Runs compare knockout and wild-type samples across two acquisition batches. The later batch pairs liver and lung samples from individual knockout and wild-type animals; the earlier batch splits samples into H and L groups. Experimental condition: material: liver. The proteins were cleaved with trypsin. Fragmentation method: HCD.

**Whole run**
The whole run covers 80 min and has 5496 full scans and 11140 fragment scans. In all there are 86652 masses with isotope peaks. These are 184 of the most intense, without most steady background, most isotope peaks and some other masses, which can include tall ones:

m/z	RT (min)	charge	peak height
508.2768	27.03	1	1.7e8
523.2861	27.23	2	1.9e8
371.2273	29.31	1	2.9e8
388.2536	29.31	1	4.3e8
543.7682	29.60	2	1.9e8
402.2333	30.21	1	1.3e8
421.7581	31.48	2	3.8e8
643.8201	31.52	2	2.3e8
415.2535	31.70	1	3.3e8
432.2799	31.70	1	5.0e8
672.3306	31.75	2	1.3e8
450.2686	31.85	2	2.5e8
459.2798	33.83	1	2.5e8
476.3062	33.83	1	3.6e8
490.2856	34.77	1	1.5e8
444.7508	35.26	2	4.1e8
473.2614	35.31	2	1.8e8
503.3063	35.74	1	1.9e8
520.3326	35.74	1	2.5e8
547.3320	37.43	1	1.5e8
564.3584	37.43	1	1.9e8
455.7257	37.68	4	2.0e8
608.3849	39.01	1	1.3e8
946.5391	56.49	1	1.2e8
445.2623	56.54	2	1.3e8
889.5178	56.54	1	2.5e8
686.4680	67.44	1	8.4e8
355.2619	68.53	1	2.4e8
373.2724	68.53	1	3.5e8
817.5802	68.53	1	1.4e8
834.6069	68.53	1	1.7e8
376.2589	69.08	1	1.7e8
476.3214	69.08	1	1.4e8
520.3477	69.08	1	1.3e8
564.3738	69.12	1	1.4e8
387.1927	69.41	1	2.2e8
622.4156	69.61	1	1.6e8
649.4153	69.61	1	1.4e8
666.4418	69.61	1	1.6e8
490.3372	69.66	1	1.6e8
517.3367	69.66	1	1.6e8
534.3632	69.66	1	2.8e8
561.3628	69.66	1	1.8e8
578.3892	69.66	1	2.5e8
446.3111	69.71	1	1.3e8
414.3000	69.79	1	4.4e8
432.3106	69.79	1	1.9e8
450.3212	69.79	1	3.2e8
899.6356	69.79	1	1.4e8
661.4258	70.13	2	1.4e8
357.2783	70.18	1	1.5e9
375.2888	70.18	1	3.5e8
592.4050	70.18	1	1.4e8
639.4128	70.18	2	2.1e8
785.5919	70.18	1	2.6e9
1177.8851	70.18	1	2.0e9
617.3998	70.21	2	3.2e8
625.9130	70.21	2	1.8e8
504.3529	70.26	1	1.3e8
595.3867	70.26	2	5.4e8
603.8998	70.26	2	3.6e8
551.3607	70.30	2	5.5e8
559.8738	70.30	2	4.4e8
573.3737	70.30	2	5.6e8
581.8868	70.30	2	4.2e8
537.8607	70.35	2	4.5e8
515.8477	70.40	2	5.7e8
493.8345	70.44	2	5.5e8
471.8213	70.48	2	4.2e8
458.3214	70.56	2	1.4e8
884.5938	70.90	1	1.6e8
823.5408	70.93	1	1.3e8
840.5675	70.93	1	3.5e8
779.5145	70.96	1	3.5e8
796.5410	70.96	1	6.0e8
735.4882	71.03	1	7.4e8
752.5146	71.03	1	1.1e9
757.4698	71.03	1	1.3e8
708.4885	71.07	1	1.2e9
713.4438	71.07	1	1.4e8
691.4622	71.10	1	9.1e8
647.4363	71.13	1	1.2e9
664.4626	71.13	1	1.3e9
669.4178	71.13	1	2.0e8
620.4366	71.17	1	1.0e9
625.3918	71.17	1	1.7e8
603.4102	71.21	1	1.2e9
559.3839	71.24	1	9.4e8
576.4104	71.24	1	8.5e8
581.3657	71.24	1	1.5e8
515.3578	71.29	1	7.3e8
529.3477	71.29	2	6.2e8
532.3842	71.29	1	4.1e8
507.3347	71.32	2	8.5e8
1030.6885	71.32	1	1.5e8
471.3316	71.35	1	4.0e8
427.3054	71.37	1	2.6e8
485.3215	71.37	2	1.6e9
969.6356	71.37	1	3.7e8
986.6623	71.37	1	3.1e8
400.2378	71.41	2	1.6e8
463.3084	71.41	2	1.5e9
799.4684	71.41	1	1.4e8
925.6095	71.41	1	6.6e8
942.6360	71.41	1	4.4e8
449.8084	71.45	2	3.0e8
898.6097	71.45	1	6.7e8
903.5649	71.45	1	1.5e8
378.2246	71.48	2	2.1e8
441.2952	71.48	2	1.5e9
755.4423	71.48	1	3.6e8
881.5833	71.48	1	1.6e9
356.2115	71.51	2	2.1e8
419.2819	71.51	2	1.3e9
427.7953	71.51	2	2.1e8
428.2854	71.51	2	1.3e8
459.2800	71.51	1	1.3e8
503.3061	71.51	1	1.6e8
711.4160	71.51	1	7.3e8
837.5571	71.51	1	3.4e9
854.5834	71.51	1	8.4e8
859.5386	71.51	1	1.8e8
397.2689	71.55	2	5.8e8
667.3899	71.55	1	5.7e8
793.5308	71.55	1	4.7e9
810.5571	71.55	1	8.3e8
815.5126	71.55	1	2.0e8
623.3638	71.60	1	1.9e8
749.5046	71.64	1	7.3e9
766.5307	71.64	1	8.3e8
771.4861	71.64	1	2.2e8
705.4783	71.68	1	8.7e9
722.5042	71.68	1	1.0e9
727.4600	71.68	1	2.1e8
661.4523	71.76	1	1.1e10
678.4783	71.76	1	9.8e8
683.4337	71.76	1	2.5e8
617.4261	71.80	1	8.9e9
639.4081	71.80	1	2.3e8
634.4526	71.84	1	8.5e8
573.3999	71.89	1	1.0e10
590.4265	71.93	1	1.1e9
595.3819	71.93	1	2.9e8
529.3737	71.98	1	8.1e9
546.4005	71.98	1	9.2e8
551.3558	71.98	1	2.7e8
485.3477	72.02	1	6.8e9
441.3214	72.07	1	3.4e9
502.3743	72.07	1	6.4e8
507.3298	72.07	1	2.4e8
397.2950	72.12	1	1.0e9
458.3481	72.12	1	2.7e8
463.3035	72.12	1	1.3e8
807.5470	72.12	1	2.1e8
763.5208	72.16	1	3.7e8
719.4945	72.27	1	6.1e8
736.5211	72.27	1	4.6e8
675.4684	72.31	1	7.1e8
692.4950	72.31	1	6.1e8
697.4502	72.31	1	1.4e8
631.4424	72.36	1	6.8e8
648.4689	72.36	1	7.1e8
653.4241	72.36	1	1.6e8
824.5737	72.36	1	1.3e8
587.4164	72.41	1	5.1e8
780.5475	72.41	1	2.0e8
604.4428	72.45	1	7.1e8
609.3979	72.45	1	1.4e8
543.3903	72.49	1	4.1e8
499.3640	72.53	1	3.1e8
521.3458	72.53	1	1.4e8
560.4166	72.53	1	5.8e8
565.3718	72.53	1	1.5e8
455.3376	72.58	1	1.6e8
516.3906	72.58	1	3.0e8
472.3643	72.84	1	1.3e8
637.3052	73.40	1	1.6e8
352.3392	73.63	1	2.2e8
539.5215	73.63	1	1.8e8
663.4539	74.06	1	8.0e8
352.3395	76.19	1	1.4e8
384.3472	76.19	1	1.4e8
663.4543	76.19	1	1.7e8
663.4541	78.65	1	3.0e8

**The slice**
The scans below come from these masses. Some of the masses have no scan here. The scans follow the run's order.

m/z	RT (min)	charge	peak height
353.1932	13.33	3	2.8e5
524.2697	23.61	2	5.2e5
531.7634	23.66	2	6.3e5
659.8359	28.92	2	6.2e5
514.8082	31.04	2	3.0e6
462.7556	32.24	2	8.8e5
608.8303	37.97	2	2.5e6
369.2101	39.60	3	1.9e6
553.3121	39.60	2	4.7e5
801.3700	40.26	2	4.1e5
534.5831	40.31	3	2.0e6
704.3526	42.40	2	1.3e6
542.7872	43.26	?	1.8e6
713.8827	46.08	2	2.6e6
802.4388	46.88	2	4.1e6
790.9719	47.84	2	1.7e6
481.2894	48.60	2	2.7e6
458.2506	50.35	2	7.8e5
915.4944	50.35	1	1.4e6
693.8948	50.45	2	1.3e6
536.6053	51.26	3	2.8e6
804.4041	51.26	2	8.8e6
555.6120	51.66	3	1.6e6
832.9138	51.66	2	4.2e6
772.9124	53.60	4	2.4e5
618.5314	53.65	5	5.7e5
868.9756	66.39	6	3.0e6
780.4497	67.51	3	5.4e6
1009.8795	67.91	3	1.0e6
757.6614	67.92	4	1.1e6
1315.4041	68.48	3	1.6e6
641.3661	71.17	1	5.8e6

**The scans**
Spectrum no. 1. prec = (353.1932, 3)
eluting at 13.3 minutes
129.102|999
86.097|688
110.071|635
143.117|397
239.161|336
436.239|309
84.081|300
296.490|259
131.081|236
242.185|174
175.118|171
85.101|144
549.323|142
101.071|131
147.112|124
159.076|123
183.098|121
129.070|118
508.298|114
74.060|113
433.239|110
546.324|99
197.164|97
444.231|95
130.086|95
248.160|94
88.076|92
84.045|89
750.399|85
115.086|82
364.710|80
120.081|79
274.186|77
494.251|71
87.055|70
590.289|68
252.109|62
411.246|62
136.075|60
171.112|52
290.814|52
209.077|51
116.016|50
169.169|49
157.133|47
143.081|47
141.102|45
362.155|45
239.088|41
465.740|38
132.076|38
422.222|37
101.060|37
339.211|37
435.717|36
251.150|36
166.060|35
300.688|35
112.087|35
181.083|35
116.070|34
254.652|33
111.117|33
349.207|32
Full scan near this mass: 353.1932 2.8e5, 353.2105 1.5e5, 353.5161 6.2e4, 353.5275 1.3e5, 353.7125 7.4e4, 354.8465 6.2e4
Best match: AVHNQPHVR
Chance of being right: 0.95
Explained peaks:
ion	m/z
Q-NH3 immonium	84.045
N immonium	87.055
Q immonium	101.071
H immonium	110.071
R-NH3 immonium	112.087
a2	143.117
b2	171.112
y1	175.118
y4^2	254.652
y2	274.186
y7^3	296.490
y3	411.246
y7-NH3^2	435.717
y7^2	444.231
y4	508.298
y6	750.399

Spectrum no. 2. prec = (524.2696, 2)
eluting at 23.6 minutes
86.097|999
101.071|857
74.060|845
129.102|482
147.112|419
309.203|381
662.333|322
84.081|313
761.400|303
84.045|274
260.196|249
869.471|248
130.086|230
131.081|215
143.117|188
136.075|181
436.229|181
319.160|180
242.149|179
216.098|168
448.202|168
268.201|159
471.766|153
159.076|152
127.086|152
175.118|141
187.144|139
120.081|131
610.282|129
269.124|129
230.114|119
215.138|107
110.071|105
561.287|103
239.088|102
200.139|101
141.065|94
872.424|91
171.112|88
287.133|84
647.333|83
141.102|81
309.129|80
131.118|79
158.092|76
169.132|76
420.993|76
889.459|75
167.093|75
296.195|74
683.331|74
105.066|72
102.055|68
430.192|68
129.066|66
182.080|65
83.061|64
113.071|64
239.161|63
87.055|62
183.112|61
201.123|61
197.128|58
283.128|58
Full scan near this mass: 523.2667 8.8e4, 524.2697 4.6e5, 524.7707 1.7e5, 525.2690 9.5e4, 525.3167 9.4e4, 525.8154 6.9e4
Best match: ASQVTLEGDK
Chance of being right: 0.99
Explained peaks:
ion	m/z
T immonium	74.060
E-H2O immonium	84.045
K-NH3 immonium	84.081
L/I immonium	86.097
Q immonium	101.071
E immonium	102.055
y1-H2O	129.102
y1-NH3	130.086
a2	131.081
b2-H2O	141.065
y1	147.112
b2	159.076
b3-H2O	269.124
b3	287.133
y3	319.160
y4-H2O	430.192
y8-H2O^2	436.229
y4	448.202
y5	561.287
y6	662.333
y7	761.400
y8	889.459

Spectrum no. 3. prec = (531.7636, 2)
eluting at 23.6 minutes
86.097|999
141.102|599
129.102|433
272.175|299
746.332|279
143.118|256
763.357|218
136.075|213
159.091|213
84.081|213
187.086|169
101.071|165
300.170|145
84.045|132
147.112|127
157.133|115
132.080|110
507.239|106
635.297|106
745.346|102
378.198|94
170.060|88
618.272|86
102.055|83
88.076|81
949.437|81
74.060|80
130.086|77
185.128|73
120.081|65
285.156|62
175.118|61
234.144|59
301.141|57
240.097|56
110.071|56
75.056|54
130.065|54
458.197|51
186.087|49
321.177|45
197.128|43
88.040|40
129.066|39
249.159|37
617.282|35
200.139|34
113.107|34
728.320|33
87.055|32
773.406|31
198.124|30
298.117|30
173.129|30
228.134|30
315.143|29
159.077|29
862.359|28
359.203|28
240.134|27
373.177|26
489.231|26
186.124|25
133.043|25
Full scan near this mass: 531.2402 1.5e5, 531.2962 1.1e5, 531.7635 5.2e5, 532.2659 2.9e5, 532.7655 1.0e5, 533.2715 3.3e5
Best match: LWQQEGSSK
Chance of being right: 0.99
Explained peaks:
ion	m/z
E-H2O immonium	84.045
K-NH3 immonium	84.081
L/I immonium	86.097
Q immonium	101.071
E immonium	102.055
y1-H2O	129.102
y1-NH3	130.086
y1	147.112
W immonium	159.091
y2	234.144
a2	272.175
b2	300.170
WQ internal	315.143
y3	321.177
y7-H2O^2	373.177
y4	378.198
y5-H2O	489.231
y5	507.239
y6-H2O	617.282
y6-NH3	618.272
y6	635.297
y7-H2O	745.346
y7-NH3	746.332
y7	763.357
y8	949.437

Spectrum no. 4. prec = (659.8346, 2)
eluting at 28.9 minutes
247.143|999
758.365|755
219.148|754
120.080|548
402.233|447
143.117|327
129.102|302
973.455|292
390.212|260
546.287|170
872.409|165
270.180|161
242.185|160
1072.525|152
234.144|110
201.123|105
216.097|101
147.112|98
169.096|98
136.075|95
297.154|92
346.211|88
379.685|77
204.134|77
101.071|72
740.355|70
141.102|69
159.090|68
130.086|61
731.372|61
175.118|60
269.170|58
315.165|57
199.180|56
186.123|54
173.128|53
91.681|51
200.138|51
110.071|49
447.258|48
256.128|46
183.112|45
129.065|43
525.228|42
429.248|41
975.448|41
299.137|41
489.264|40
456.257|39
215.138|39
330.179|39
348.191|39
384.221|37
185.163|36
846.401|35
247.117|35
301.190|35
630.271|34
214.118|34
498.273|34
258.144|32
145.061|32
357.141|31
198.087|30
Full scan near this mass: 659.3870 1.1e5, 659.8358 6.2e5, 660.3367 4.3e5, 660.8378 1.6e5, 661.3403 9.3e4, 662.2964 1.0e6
Best match: VFVTNPDGSPASK
Chance of being right: 0.99
Explained peaks:
ion	m/z
F immonium	120.080
y1-H2O	129.102
y1-NH3	130.086
PA-CO internal	141.102
GS internal	145.061
y1	147.112
PA internal	169.096
VT-CO internal	173.128
VT-H2O internal	183.112
TN-H2O internal	198.087
VT internal	201.123
TN internal	216.097
a2	219.148
y2	234.144
b2	247.143
SPA internal	256.128
VTN-H2O internal	297.154
VTN internal	315.165
FVT-H2O internal	330.179
b3	346.211
FVT internal	348.191
PDGS internal	357.141
y8^2	379.685
y4-H2O	384.221
y4	402.233
b4-H2O	429.248
b4	447.258
y5	489.264
PDGSPA internal	525.228
y6	546.287
y8-H2O	740.355
y8	758.365
y9	872.409
y10	973.455
y11	1072.525

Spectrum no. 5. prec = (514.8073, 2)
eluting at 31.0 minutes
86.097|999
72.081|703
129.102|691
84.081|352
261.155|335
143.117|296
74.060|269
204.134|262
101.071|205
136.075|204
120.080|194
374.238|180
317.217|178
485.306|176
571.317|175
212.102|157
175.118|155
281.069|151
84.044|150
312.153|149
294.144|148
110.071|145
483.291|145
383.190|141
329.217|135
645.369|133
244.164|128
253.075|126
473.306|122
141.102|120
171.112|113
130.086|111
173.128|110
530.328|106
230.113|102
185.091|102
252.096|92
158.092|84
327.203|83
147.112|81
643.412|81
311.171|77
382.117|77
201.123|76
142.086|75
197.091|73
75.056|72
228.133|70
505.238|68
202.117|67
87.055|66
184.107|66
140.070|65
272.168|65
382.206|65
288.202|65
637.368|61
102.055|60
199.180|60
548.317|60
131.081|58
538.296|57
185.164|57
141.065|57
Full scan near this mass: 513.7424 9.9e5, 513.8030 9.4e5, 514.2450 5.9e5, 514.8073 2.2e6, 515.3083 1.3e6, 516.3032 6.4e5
Best match: [Carbamidomethyl]-ATAVVVNIGK
Chance of being right: 0.65
Explained peaks:
ion	m/z
V immonium	72.081
T immonium	74.060
K-NH3 immonium	84.081
L/I immonium	86.097
N immonium	87.055
a1	101.071
y1-H2O	129.102
y1-NH3	130.086
y1	147.112
a2	202.117
y2	204.134
b2-H2O	212.102
b2	230.113
y3	317.217
VNI internal	327.203
b4-H2O	382.206
y5	530.328

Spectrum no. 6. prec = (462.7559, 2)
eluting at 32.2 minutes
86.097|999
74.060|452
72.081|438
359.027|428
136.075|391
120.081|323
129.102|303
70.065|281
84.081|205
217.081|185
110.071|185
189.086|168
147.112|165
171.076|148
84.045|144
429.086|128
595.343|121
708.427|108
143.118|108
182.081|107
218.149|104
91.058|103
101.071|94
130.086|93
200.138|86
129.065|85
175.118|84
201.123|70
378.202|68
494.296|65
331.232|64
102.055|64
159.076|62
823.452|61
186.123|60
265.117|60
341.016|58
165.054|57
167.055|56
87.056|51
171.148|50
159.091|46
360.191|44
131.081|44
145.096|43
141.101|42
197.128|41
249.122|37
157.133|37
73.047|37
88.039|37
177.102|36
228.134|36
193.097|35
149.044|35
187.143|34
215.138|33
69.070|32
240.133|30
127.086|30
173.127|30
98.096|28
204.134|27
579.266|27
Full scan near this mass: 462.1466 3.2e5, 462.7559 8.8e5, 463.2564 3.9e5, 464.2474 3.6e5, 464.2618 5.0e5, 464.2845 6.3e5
Best match: TDITYLAK
Chance of being right: 0.99
Explained peaks:
ion	m/z
a1	74.060
K-NH3 immonium	84.081
L/I immonium	86.097
D immonium	88.039
y1-H2O	129.102
y1-NH3	130.086
Y immonium	136.075
y1	147.112
a2	189.086
y2-H2O	200.138
y2-NH3	201.123
b2	217.081
y2	218.149
y3	331.232
ITY-H2O internal	360.191
ITY internal	378.202
y4	494.296
y5	595.343
y6	708.427
y7	823.452

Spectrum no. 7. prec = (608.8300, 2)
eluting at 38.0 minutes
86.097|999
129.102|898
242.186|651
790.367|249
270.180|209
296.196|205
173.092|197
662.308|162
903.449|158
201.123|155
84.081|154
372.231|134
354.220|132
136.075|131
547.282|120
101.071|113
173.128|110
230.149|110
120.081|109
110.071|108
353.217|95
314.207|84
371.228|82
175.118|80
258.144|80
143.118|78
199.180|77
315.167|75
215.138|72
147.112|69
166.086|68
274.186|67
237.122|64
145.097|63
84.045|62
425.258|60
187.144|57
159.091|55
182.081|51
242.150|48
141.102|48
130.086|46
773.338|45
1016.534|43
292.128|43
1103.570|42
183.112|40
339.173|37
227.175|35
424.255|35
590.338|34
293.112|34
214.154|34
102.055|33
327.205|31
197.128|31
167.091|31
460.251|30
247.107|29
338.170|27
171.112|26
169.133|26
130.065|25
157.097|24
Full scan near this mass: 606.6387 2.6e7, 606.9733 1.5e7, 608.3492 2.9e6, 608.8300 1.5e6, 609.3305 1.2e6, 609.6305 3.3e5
Best match: LSLLQDSGEVR
Chance of being right: 0.99
Explained peaks:
ion	m/z
E-H2O immonium	84.045
L/I immonium	86.097
Q immonium	101.071
E immonium	102.055
a2	173.128
y1	175.118
b2-H2O	183.112
b2	201.123
y2	274.186
b3-H2O	296.196
b3	314.207
y4	460.251
y5	547.282
y6	662.308
y7-NH3	773.338
y7	790.367
y8	903.449
y9	1016.534
y10	1103.570

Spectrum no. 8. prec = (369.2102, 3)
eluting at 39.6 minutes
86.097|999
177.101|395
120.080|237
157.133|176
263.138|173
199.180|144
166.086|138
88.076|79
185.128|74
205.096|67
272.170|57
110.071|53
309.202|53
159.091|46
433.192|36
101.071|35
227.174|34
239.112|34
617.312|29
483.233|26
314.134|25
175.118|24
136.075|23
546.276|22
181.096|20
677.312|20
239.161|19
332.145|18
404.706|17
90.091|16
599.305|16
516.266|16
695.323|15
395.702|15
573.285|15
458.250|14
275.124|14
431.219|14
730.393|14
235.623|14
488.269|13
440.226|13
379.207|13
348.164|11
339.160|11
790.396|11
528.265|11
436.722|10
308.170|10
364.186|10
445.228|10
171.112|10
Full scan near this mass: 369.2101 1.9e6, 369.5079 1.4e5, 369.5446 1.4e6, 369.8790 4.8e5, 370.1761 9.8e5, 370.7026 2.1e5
Best match: LLALGHHTPF
Chance of being right: 0.99
Explained peaks:
ion	m/z
L/I immonium	86.097
H immonium	110.071
F immonium	120.080
LA-CO internal	157.133
y1	166.086
LG internal	171.112
LA internal	185.128
a2	199.180
b2	227.174
HT internal	239.112
y2	263.138
HH internal	275.124
LGH internal	308.170
GHH internal	332.145
y6-H2O^2	339.160
y6^2	348.164
y3	364.186
ALGH internal	379.207
y7-H2O^2	395.702
y7^2	404.706
y8-H2O^2	431.219
GHHT internal	433.192
y8^2	440.226
LGHH internal	445.228
y4-H2O	483.233
y6-H2O	677.312
y6	695.323
y7-H2O	790.396

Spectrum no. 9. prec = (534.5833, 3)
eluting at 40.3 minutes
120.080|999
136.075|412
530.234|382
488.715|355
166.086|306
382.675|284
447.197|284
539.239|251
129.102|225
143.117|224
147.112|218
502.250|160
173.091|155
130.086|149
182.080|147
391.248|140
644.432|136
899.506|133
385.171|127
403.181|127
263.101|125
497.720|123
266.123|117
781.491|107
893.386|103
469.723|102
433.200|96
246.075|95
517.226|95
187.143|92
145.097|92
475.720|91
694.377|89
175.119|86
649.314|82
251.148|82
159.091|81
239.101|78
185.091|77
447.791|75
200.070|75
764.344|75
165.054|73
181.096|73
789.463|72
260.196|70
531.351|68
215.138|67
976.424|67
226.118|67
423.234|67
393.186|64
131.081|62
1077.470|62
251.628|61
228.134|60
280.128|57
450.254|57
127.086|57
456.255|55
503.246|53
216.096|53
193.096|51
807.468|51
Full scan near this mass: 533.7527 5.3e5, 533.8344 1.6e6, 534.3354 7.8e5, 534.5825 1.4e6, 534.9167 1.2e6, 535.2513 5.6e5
Best match: HQHVFDETTLNNF
Chance of being right: 0.99
Explained peaks:
ion	m/z
F immonium	120.080
y1	166.086
TL-CO internal	187.143
TL internal	215.138
LN internal	228.134
b4^2	251.628
y2-NH3	263.101
b2	266.123
y2	280.128
b6^2	382.675
b3-H2O	385.171
b3	403.181
b7^2	447.197
b8-H2O^2	488.715
b8^2	497.720
b4	502.250
b9-H2O^2	539.239
b5	649.314
b6	764.344
b7	893.386
b8-H2O	976.424
b9-H2O	1077.470

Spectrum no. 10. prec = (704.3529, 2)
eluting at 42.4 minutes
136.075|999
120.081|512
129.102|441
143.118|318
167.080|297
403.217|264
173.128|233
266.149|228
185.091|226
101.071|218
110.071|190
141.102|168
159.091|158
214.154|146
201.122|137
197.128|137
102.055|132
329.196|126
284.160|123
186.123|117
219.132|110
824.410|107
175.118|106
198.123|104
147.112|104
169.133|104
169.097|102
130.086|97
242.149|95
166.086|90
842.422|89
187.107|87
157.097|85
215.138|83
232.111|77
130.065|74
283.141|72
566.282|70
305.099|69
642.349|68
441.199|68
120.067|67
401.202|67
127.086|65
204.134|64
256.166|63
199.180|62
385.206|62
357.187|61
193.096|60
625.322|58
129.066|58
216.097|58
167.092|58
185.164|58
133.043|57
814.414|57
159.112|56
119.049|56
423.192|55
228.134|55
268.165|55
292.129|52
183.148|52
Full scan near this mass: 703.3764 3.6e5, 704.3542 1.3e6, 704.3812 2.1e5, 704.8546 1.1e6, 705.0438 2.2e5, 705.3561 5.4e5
Best match: QIDTLAAEYPSVT
Chance of being right: 0.99
Explained peaks:
ion	m/z
a1	101.071
y1-H2O	102.055
y1	120.067
Y immonium	136.075
y2-H2O	201.122
a2	214.154
y2	219.132
b2	242.149
LAA internal	256.166
PSV-H2O internal	266.149
PSV internal	284.160
y4-H2O	385.206
DTLA internal	401.202
y4	403.217
b4-NH3	441.199
y5	566.282
b6-NH3	625.322
b6	642.349
b8-H2O	824.410
b8	842.422

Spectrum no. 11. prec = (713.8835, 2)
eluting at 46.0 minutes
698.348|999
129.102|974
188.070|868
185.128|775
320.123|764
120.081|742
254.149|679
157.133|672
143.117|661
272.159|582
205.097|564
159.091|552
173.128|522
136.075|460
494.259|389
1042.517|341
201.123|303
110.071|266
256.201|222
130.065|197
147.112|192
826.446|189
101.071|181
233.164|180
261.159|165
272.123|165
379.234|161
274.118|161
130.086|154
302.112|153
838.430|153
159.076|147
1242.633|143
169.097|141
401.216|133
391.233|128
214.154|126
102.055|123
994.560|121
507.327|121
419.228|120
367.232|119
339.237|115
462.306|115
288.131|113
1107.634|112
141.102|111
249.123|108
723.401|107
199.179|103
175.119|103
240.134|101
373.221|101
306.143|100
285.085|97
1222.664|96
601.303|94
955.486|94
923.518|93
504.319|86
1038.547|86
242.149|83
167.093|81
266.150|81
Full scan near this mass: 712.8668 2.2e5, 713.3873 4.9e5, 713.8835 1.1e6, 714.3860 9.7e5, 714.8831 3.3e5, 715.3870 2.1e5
Best match: LASLSEKPPAIDW
Chance of being right: 0.99
Explained peaks:
ion	m/z
E immonium	102.055
PA-CO internal	141.102
a2	157.133
AS internal	159.076
W immonium	159.091
PA internal	169.097
SL-CO internal	173.128
b2	185.128
SL internal	201.123
y1	205.097
b3-H2O	254.149
PPA internal	266.150
b3	272.159
y2-H2O	302.112
y2	320.123
b4-H2O	367.232
PPAI internal	379.234
PPAID internal	494.259
y6	698.348
y7	826.446
b9	923.518
y8	955.486
b10	994.560
y9	1042.517
b11	1107.634
b12	1222.664
y11	1242.633

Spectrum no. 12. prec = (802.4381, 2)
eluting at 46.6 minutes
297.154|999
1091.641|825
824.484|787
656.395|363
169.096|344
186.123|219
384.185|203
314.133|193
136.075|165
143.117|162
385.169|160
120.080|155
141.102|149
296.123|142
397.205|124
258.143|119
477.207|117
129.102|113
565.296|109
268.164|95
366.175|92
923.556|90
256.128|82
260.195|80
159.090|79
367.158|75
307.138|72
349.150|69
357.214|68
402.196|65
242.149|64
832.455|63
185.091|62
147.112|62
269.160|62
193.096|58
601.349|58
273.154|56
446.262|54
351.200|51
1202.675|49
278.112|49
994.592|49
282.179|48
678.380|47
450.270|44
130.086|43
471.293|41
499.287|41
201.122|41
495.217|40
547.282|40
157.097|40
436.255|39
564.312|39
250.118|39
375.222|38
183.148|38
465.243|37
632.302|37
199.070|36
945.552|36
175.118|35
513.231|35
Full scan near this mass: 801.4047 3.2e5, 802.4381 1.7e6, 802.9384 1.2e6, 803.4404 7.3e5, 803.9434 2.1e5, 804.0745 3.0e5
Best match: [Acetyl]-SSPAQPAVPAPLADLK
Chance of being right: 0.99
Explained peaks:
ion	m/z
y1-H2O	129.102
y1-NH3	130.086
PA-CO internal	141.102
y1	147.112
SP-CO internal	157.097
PA internal	169.096
SP internal	185.091
b2-H2O	199.070
SPA internal	256.128
y2	260.195
PAV internal	268.164
APL internal	282.179
b3-H2O	296.123
PAQ internal	297.154
b3	314.133
y3-H2O	357.214
b4-H2O	367.158
y3	375.222
SPAQ internal	384.185
b4	385.169
PLAD internal	397.205
PAVPA internal	436.255
y4	446.262
PAPLA internal	450.270
PAQPA internal	465.243
b5-H2O	495.217
b5	513.231
PAQPAV internal	564.312
PAPLAD internal	565.296
y12-H2O^2	601.349
y6	656.395
y8	824.484
y9	923.556
y10	994.592
y11	1091.641
y12-NH3	1202.675

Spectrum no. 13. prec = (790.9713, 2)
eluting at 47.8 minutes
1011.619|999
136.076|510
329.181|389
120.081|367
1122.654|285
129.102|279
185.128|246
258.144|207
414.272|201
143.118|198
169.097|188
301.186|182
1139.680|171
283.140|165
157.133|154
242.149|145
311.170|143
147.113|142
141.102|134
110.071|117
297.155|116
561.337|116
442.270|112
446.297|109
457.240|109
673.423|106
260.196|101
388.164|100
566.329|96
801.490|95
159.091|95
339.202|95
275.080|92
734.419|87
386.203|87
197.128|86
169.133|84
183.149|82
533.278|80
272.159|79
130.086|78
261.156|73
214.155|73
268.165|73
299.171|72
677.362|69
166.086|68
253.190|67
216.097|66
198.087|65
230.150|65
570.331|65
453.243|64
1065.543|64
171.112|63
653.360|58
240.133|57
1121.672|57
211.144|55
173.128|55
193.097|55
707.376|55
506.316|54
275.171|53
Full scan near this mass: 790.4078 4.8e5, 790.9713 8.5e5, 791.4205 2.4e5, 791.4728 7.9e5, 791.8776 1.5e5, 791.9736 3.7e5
Best match: IASGIQPLQNLSVLK
Chance of being right: 0.99
Explained peaks:
ion	m/z
y1-H2O	129.102
y1-NH3	130.086
GI-CO internal	143.118
y1	147.113
a2	157.133
GI internal	171.112
PL-CO internal	183.149
b2	185.128
ASG-H2O internal	198.087
PL internal	211.144
IQ-CO internal	214.155
ASG internal	216.097
SGI-H2O internal	240.133
IQ internal	242.149
SGI internal	258.144
y2	260.196
b3	272.159
GIQ internal	299.171
a4	301.186
b4-H2O	311.170
b4	329.181
IQP internal	339.202
SGIQ internal	386.203
a5	414.272
b5	442.270
y4	446.297
PLQN internal	453.243
y9^2	506.316
y10-H2O^2	561.337
PLQNL internal	566.329
b6	570.331
PLQNLS internal	653.360
y6	673.423
y14^2	734.419
y7	801.490
y9	1011.619
y10-H2O	1121.672
y10-NH3	1122.654
y10	1139.680

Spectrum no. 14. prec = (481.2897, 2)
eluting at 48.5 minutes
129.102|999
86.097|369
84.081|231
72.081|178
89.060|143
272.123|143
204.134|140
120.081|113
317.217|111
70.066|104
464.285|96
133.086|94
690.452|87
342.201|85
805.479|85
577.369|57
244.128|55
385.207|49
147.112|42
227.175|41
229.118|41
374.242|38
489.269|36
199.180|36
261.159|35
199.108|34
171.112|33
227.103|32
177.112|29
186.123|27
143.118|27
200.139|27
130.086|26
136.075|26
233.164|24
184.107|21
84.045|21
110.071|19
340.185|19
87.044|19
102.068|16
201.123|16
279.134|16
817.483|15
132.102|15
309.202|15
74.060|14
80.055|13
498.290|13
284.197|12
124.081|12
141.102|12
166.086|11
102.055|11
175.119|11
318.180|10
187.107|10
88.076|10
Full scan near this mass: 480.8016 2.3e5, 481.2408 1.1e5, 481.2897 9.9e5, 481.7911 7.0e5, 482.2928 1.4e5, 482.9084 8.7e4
Best match: [Carbamidomethyl]-VDLLFLGK
Chance of being right: 0.90
Explained peaks:
ion	m/z
V immonium	72.081
K-NH3 immonium	84.081
L/I immonium	86.097
F immonium	120.081
a1	129.102
y1-NH3	130.086
LG-CO internal	143.118
y1	147.112
LG internal	171.112
y2-H2O	186.123
y2-NH3	187.107
LL-CO internal	199.180
DL-CO internal	201.123
y2	204.134
LL internal	227.175
DL internal	229.118
LF-CO internal	233.164
a2	244.128
LF internal	261.159
b2	272.123
y3	317.217
FLG internal	318.180
DLL internal	342.201
LLF internal	374.242
b3	385.207
y4	464.285
DLLF internal	489.269
b4	498.290
y5	577.369
y6	690.452
y7	805.479

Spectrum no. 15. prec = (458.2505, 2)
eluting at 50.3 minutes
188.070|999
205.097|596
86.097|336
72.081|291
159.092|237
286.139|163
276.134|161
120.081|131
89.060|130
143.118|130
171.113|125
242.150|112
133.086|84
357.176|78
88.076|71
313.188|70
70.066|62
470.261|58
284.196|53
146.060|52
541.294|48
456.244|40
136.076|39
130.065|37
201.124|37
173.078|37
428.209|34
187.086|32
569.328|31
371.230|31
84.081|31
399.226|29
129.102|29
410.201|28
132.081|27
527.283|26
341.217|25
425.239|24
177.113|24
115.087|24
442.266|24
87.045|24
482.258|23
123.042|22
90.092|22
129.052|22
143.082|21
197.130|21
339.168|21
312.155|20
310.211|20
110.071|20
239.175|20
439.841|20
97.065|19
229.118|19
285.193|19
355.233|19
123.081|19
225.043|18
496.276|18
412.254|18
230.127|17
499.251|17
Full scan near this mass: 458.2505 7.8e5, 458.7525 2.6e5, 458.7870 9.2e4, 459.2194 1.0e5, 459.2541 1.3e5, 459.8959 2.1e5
Best match: VADIGLAAW
Chance of being right: 0.99
Explained peaks:
ion	m/z
V immonium	72.081
L/I immonium	86.097
AA-CO internal	115.087
AA internal	143.082
a2	143.118
W immonium	159.092
b2	171.113
y1-H2O	187.086
DI-CO internal	201.124
y1	205.097
DI internal	229.118
GLA internal	242.150
y2	276.134
IGL internal	284.196
b3	286.139
GLAA internal	313.188
IGLA internal	355.233
ADIG internal	357.176
a4	371.230
b4	399.226
b5	456.244
b6	569.328

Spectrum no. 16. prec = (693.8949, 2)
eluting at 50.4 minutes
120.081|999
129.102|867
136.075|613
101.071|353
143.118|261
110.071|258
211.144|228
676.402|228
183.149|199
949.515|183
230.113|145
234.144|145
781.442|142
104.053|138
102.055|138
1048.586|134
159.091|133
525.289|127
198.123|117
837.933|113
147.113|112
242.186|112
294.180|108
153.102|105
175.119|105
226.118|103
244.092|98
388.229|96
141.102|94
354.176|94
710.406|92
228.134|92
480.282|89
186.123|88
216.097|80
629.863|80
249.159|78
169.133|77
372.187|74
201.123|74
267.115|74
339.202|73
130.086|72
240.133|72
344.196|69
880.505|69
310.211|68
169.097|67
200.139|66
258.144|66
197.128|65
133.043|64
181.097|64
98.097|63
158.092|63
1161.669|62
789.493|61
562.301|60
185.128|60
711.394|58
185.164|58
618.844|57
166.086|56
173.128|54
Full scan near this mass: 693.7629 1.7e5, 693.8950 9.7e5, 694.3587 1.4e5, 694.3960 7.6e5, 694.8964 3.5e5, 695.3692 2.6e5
Best match: [Carbamidomethyl]-APLVC[Carbamidomethyl]LPVFVSK
Chance of being right: 0.85
Explained peaks:
ion	m/z
a1	101.071
F immonium	120.081
y1-H2O	129.102
y1-NH3	130.086
C(cam) immonium	133.043
y1	147.113
a2	198.123
b2	226.118
y2	234.144
PLV internal	310.211
b3	339.202
PVF internal	344.196
y4	480.282
y11^2	629.863
y6	676.402
y7	789.493
y8	949.515
y9	1048.586
y10	1161.669

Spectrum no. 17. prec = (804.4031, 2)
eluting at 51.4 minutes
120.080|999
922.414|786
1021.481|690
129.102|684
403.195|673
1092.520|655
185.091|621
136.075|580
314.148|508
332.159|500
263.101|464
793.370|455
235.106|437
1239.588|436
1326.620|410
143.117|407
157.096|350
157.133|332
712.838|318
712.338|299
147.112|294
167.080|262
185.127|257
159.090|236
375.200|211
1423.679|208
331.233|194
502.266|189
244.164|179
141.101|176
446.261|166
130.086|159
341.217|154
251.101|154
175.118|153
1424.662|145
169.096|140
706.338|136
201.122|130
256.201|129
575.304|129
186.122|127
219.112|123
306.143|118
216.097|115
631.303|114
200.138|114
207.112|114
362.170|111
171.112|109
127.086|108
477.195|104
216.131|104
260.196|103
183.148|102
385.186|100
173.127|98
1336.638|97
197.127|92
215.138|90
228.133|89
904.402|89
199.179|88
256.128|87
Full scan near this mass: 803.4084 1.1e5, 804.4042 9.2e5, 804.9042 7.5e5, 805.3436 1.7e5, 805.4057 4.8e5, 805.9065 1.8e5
Best match: IAPSFAVESMEDALK
Chance of being right: 0.99
Explained peaks:
ion	m/z
F immonium	120.080
y1-H2O	129.102
y1-NH3	130.086
AP-CO internal	141.101
AV-CO internal	143.117
y1	147.112
PS-CO internal	157.096
a2	157.133
PS-H2O internal	167.080
AP internal	169.096
AV internal	171.112
PS internal	185.091
b2	185.127
SF-CO internal	207.112
FA internal	219.112
SF internal	235.106
APS internal	256.128
y2	260.196
SFA internal	306.143
PSF-H2O internal	314.148
y3	331.233
PSF internal	332.159
APSF internal	403.195
y4	446.261
PSFAV internal	502.266
y5	575.304
PSFAVE internal	631.303
y6	706.338
y13^2	712.338
y13^2+i	712.838
y7	793.370
y8-H2O	904.402
y8	922.414
y9	1021.481
y10	1092.520
y11	1239.588
y12	1326.620
y13	1423.679

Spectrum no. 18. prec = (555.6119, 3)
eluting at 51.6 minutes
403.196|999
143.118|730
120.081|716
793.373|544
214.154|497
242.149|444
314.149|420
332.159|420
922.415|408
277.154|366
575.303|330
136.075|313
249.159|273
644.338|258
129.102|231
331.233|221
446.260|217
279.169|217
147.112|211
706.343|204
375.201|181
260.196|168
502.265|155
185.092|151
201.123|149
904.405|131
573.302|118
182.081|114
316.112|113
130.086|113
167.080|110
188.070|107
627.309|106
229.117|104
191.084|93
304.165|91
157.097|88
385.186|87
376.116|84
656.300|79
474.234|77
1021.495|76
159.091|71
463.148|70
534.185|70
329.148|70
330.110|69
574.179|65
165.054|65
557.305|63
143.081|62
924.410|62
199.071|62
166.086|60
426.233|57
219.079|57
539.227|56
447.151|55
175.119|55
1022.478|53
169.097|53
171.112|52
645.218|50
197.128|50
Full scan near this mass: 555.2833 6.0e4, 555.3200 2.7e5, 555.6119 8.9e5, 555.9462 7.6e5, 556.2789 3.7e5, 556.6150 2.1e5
Relative to scan 17, this peptide measures about 57.02 Da heavier. The peaks in common include scan 17's y1, y2, y3, y4, y5, y6, y7 and y8. Shifted by that mass: scan 17's b2 to 242.149.
Best match: [Carbamidomethyl]-IAPSFAVESMEDALK
Chance of being right: 0.85
Explained peaks:
ion	m/z
F immonium	120.081
y1-H2O	129.102
y1-NH3	130.086
a1	143.118
y1	147.112
PS-CO internal	157.097
PS-H2O internal	167.080
AP internal	169.097
b1	171.112
PS internal	185.092
SM-CO internal	191.084
VE-CO internal	201.123
a2	214.154
SM internal	219.079
VE internal	229.117
b2	242.149
y2	260.196
PSF-H2O internal	314.149
EDA internal	316.112
y3	331.233
PSF internal	332.159
MED internal	376.116
APSF internal	403.196
b4	426.233
y4	446.260
MEDA internal	447.151
SMED internal	463.148
PSFAV internal	502.265
b5	573.302
y5	575.303
b6	644.338
y6	706.343
y7	793.373
y8-H2O	904.405
y8	922.415

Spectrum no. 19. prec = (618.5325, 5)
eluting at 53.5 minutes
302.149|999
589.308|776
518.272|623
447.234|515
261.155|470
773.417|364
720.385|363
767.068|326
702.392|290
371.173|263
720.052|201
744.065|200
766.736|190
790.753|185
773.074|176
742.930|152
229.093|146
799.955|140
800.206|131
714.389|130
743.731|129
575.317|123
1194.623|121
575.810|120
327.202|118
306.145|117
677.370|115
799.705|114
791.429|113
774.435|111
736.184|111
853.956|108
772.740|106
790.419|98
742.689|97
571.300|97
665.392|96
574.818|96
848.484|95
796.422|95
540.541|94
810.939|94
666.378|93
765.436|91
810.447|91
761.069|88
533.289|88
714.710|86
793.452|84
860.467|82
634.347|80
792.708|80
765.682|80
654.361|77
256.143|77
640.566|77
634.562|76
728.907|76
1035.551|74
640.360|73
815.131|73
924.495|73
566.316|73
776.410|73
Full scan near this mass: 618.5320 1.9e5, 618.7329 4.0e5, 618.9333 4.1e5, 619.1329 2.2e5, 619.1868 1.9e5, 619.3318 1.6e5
Best match: C[Carbamidomethyl]PLPRPWKLSFSYGRALQASALAAWGGK
Chance of being right: 0.99
Explained peaks:
ion	m/z
y3	261.155
ALAA internal	327.202
b3	371.173
y4	447.234
y5	518.272
b9-NH3^2	566.316
b9^2	574.818
b9^2+i	575.317
y6	589.308
PRPWK internal	665.392
b17^3	677.370
y7	702.392
b18^3	720.052
y15-NH3^2	720.385
y15^2	728.907
b19^3	743.731
b19^3+i	744.065
b20^3	772.740
b20^3+i	773.074
y8	773.417
b21^3	796.422
y16^2	810.447
y17^2	853.956
y9	860.467
b8	1035.551

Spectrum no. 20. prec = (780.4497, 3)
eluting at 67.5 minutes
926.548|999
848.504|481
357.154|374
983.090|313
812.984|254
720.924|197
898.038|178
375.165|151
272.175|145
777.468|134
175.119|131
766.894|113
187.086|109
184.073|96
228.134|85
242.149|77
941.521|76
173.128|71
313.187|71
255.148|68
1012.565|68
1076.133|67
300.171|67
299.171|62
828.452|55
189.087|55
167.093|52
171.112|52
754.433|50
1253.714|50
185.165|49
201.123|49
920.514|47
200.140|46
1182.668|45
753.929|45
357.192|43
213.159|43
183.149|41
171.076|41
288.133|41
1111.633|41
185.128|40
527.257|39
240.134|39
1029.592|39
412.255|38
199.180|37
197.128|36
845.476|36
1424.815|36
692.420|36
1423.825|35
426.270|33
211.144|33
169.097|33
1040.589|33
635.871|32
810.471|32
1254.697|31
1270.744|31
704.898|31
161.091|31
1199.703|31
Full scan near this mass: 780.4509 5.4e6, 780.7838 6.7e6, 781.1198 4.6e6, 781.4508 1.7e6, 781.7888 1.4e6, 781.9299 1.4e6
Best match: STWLGVAALGLAAVALGTVAWRR
Chance of being right: 0.99
Explained peaks:
ion	m/z
a2	161.091
b2-H2O	171.076
LG internal	171.112
TV-CO internal	173.128
y1	175.119
AL internal	185.128
b2	189.087
TV internal	201.123
GVA internal	228.134
VAA internal	242.149
WL-CO internal	272.175
TW internal	288.133
GVAA internal	299.171
WL internal	300.171
AALG internal	313.187
b3-H2O	357.154
WLG internal	357.192
b3	375.165
b5-H2O	527.257
y12^2	635.871
y13^2	692.420
y14^2	720.924
y15^2	777.468
y16^2	812.984
y7-NH3	828.452
y7	845.476
y17^2	848.504
y18^2	898.038
y19^2	926.548
y20^2	983.090
y9-NH3	1012.565
y9	1029.592
y21^2	1076.133
y10-NH3	1111.633
y11-NH3	1182.668
y11	1199.703
y12-NH3	1253.714
y12	1270.744
y14-NH3	1423.825

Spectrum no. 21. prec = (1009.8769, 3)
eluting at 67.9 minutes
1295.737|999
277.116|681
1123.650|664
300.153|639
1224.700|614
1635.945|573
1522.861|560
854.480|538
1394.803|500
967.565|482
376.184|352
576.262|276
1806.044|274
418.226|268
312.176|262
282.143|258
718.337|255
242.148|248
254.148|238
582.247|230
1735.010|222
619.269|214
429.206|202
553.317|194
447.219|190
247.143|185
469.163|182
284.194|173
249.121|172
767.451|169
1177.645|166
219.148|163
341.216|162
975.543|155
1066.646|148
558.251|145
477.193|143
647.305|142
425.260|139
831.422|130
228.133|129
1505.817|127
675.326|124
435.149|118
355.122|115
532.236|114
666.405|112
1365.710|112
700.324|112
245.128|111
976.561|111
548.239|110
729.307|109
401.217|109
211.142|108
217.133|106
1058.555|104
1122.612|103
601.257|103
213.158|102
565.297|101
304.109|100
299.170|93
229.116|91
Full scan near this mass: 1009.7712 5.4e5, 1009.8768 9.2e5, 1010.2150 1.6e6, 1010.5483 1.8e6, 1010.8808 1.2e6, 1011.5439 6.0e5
Best match: EAVFEVSDTMIAVLQVATGVISTLQIHR
Chance of being right: 0.99
Explained peaks:
ion	m/z
VL internal	213.158
VF-CO internal	219.148
QV internal	228.133
EV internal	229.116
LQ internal	242.148
MI internal	245.128
VF internal	247.143
FE-CO internal	249.121
FE internal	277.116
b3-H2O	282.143
IAV internal	284.194
QVA internal	299.170
b3	300.153
y2	312.176
VLQ internal	341.216
VFE internal	376.184
y3	425.260
b4-H2O	429.206
SDTM internal	435.149
b4	447.219
y4	553.317
b5-H2O	558.251
b5	576.262
y5	666.405
b6	675.326
y6	767.451
y7	854.480
y8	967.565
y10	1123.650
y11	1224.700
y12	1295.737
y13	1394.803
y14	1522.861
y15	1635.945
y16	1735.010
y17	1806.044

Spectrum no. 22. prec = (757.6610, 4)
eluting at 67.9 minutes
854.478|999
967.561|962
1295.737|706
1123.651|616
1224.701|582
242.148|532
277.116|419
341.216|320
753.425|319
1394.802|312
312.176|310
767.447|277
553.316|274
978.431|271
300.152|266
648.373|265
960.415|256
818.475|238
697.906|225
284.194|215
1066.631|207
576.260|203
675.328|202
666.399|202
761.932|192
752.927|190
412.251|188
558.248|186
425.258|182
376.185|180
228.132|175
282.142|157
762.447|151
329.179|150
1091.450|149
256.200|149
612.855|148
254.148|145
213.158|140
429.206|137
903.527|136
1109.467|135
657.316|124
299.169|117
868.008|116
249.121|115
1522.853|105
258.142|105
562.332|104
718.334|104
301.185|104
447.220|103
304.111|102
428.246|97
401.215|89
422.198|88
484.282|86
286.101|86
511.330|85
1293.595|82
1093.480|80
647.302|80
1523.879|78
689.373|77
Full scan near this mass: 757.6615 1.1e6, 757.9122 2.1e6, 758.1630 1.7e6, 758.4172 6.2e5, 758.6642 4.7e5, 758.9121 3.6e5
Same neutral mass as scan 21, at another charge and at about the same time. The peaks in common include that scan's y6, y7, y8, y10, y11, y12, y13 and y14.
Best match: EAVFEVSDTMIAVLQVATGVISTLQIHR
Chance of being right: 0.99
Explained peaks:
ion	m/z
VL internal	213.158
QV internal	228.132
LQ internal	242.148
FE-CO internal	249.121
TGV internal	258.142
FE internal	277.116
b3-H2O	282.142
IAV internal	284.194
SDT-H2O internal	286.101
QVA internal	299.169
b3	300.152
SDT internal	304.111
y2	312.176
VATG internal	329.179
VLQ internal	341.216
VFE internal	376.185
AVLQ internal	412.251
y3	425.258
b4-H2O	429.206
b4	447.220
y8^2	484.282
y4	553.316
b5-H2O	558.248
y10^2	562.332
b5	576.260
y11^2	612.855
y12^2	648.373
b6-H2O	657.316
y5	666.399
b6	675.328
y13^2	697.906
y14-H2O^2	752.927
y14-NH3^2	753.425
y14^2	761.932
y6	767.447
y15^2	818.475
y7	854.478
y16^2	868.008
y17^2	903.527
b9-H2O	960.415
y8	967.561
b9	978.431
y9	1066.631
b10	1109.467
y10	1123.651
y11	1224.701
b12	1293.595
y12	1295.737
y13	1394.802
y14	1522.853

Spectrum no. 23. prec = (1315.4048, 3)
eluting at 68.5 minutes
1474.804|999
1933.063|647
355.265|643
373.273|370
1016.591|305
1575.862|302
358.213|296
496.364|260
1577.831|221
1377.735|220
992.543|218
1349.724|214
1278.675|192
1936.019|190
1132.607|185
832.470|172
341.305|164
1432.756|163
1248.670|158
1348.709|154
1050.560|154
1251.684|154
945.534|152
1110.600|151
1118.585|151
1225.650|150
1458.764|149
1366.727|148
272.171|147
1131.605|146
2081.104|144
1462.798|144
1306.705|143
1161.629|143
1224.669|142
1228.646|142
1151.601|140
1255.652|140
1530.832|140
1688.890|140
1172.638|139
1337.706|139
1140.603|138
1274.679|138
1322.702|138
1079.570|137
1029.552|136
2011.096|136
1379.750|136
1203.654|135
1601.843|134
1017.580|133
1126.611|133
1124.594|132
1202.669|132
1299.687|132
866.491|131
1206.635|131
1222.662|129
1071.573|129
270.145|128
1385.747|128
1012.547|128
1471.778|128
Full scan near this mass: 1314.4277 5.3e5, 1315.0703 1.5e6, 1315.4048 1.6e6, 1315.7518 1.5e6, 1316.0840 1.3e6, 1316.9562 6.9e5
Best match: LLKFDIFDPLFLSVTLFPFLTPVFDALNVSLFPR selected as M+2
Chance of being right: 0.90
Explained peaks:
ion	m/z
y2	272.171
b3	355.265
PLF internal	358.213
y7	832.470
b15-H2O^2	866.491
y8	945.534
b8	992.543
y9	1016.591
b9-H2O	1071.573
y10	1131.605
y10+i	1132.607
b10	1202.669
b22-NH3^2	1274.679
y11	1278.675
b11	1349.724
y12	1377.735
b12	1462.798
y13	1474.804
y14	1575.862
y17	1933.063

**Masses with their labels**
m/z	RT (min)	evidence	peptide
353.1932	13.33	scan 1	AVHNQPHVR
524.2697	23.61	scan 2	ASQVTLEGDK
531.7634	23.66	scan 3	LWQQEGSSK
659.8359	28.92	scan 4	VFVTNPDGSPASK
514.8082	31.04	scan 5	[Carbamidomethyl]-ATAVVVNIGK (uncertain)
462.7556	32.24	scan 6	TDITYLAK
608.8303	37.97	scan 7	LSLLQDSGEVR
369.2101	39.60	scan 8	LLALGHHTPF
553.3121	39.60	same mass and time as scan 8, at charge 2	LLALGHHTPF
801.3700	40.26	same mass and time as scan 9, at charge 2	HQHVFDETTLNNF
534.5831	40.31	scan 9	HQHVFDETTLNNF
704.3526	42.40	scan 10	QIDTLAAEYPSVT
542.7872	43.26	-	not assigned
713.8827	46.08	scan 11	LASLSEKPPAIDW
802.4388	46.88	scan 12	[Acetyl]-SSPAQPAVPAPLADLK
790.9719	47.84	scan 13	IASGIQPLQNLSVLK
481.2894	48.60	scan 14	[Carbamidomethyl]-VDLLFLGK
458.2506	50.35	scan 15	VADIGLAAW
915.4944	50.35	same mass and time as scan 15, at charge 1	VADIGLAAW
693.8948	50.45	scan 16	[Carbamidomethyl]-APLVC[Carbamidomethyl]LPVFVSK
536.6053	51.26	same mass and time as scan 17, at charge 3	IAPSFAVESMEDALK
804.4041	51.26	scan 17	IAPSFAVESMEDALK
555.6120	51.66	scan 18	[Carbamidomethyl]-IAPSFAVESMEDALK
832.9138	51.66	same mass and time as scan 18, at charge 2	[Carbamidomethyl]-IAPSFAVESMEDALK
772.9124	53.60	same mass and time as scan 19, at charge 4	C[Carbamidomethyl]PLPRPWKLSFSYGRALQASALAAWGGK
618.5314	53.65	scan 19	C[Carbamidomethyl]PLPRPWKLSFSYGRALQASALAAWGGK
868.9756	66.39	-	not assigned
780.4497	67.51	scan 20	STWLGVAALGLAAVALGTVAWRR
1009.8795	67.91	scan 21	EAVFEVSDTMIAVLQVATGVISTLQIHR
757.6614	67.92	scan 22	EAVFEVSDTMIAVLQVATGVISTLQIHR
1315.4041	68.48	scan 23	LLKFDIFDPLFLSVTLFPFLTPVFDALNVSLFPR selected as M+2
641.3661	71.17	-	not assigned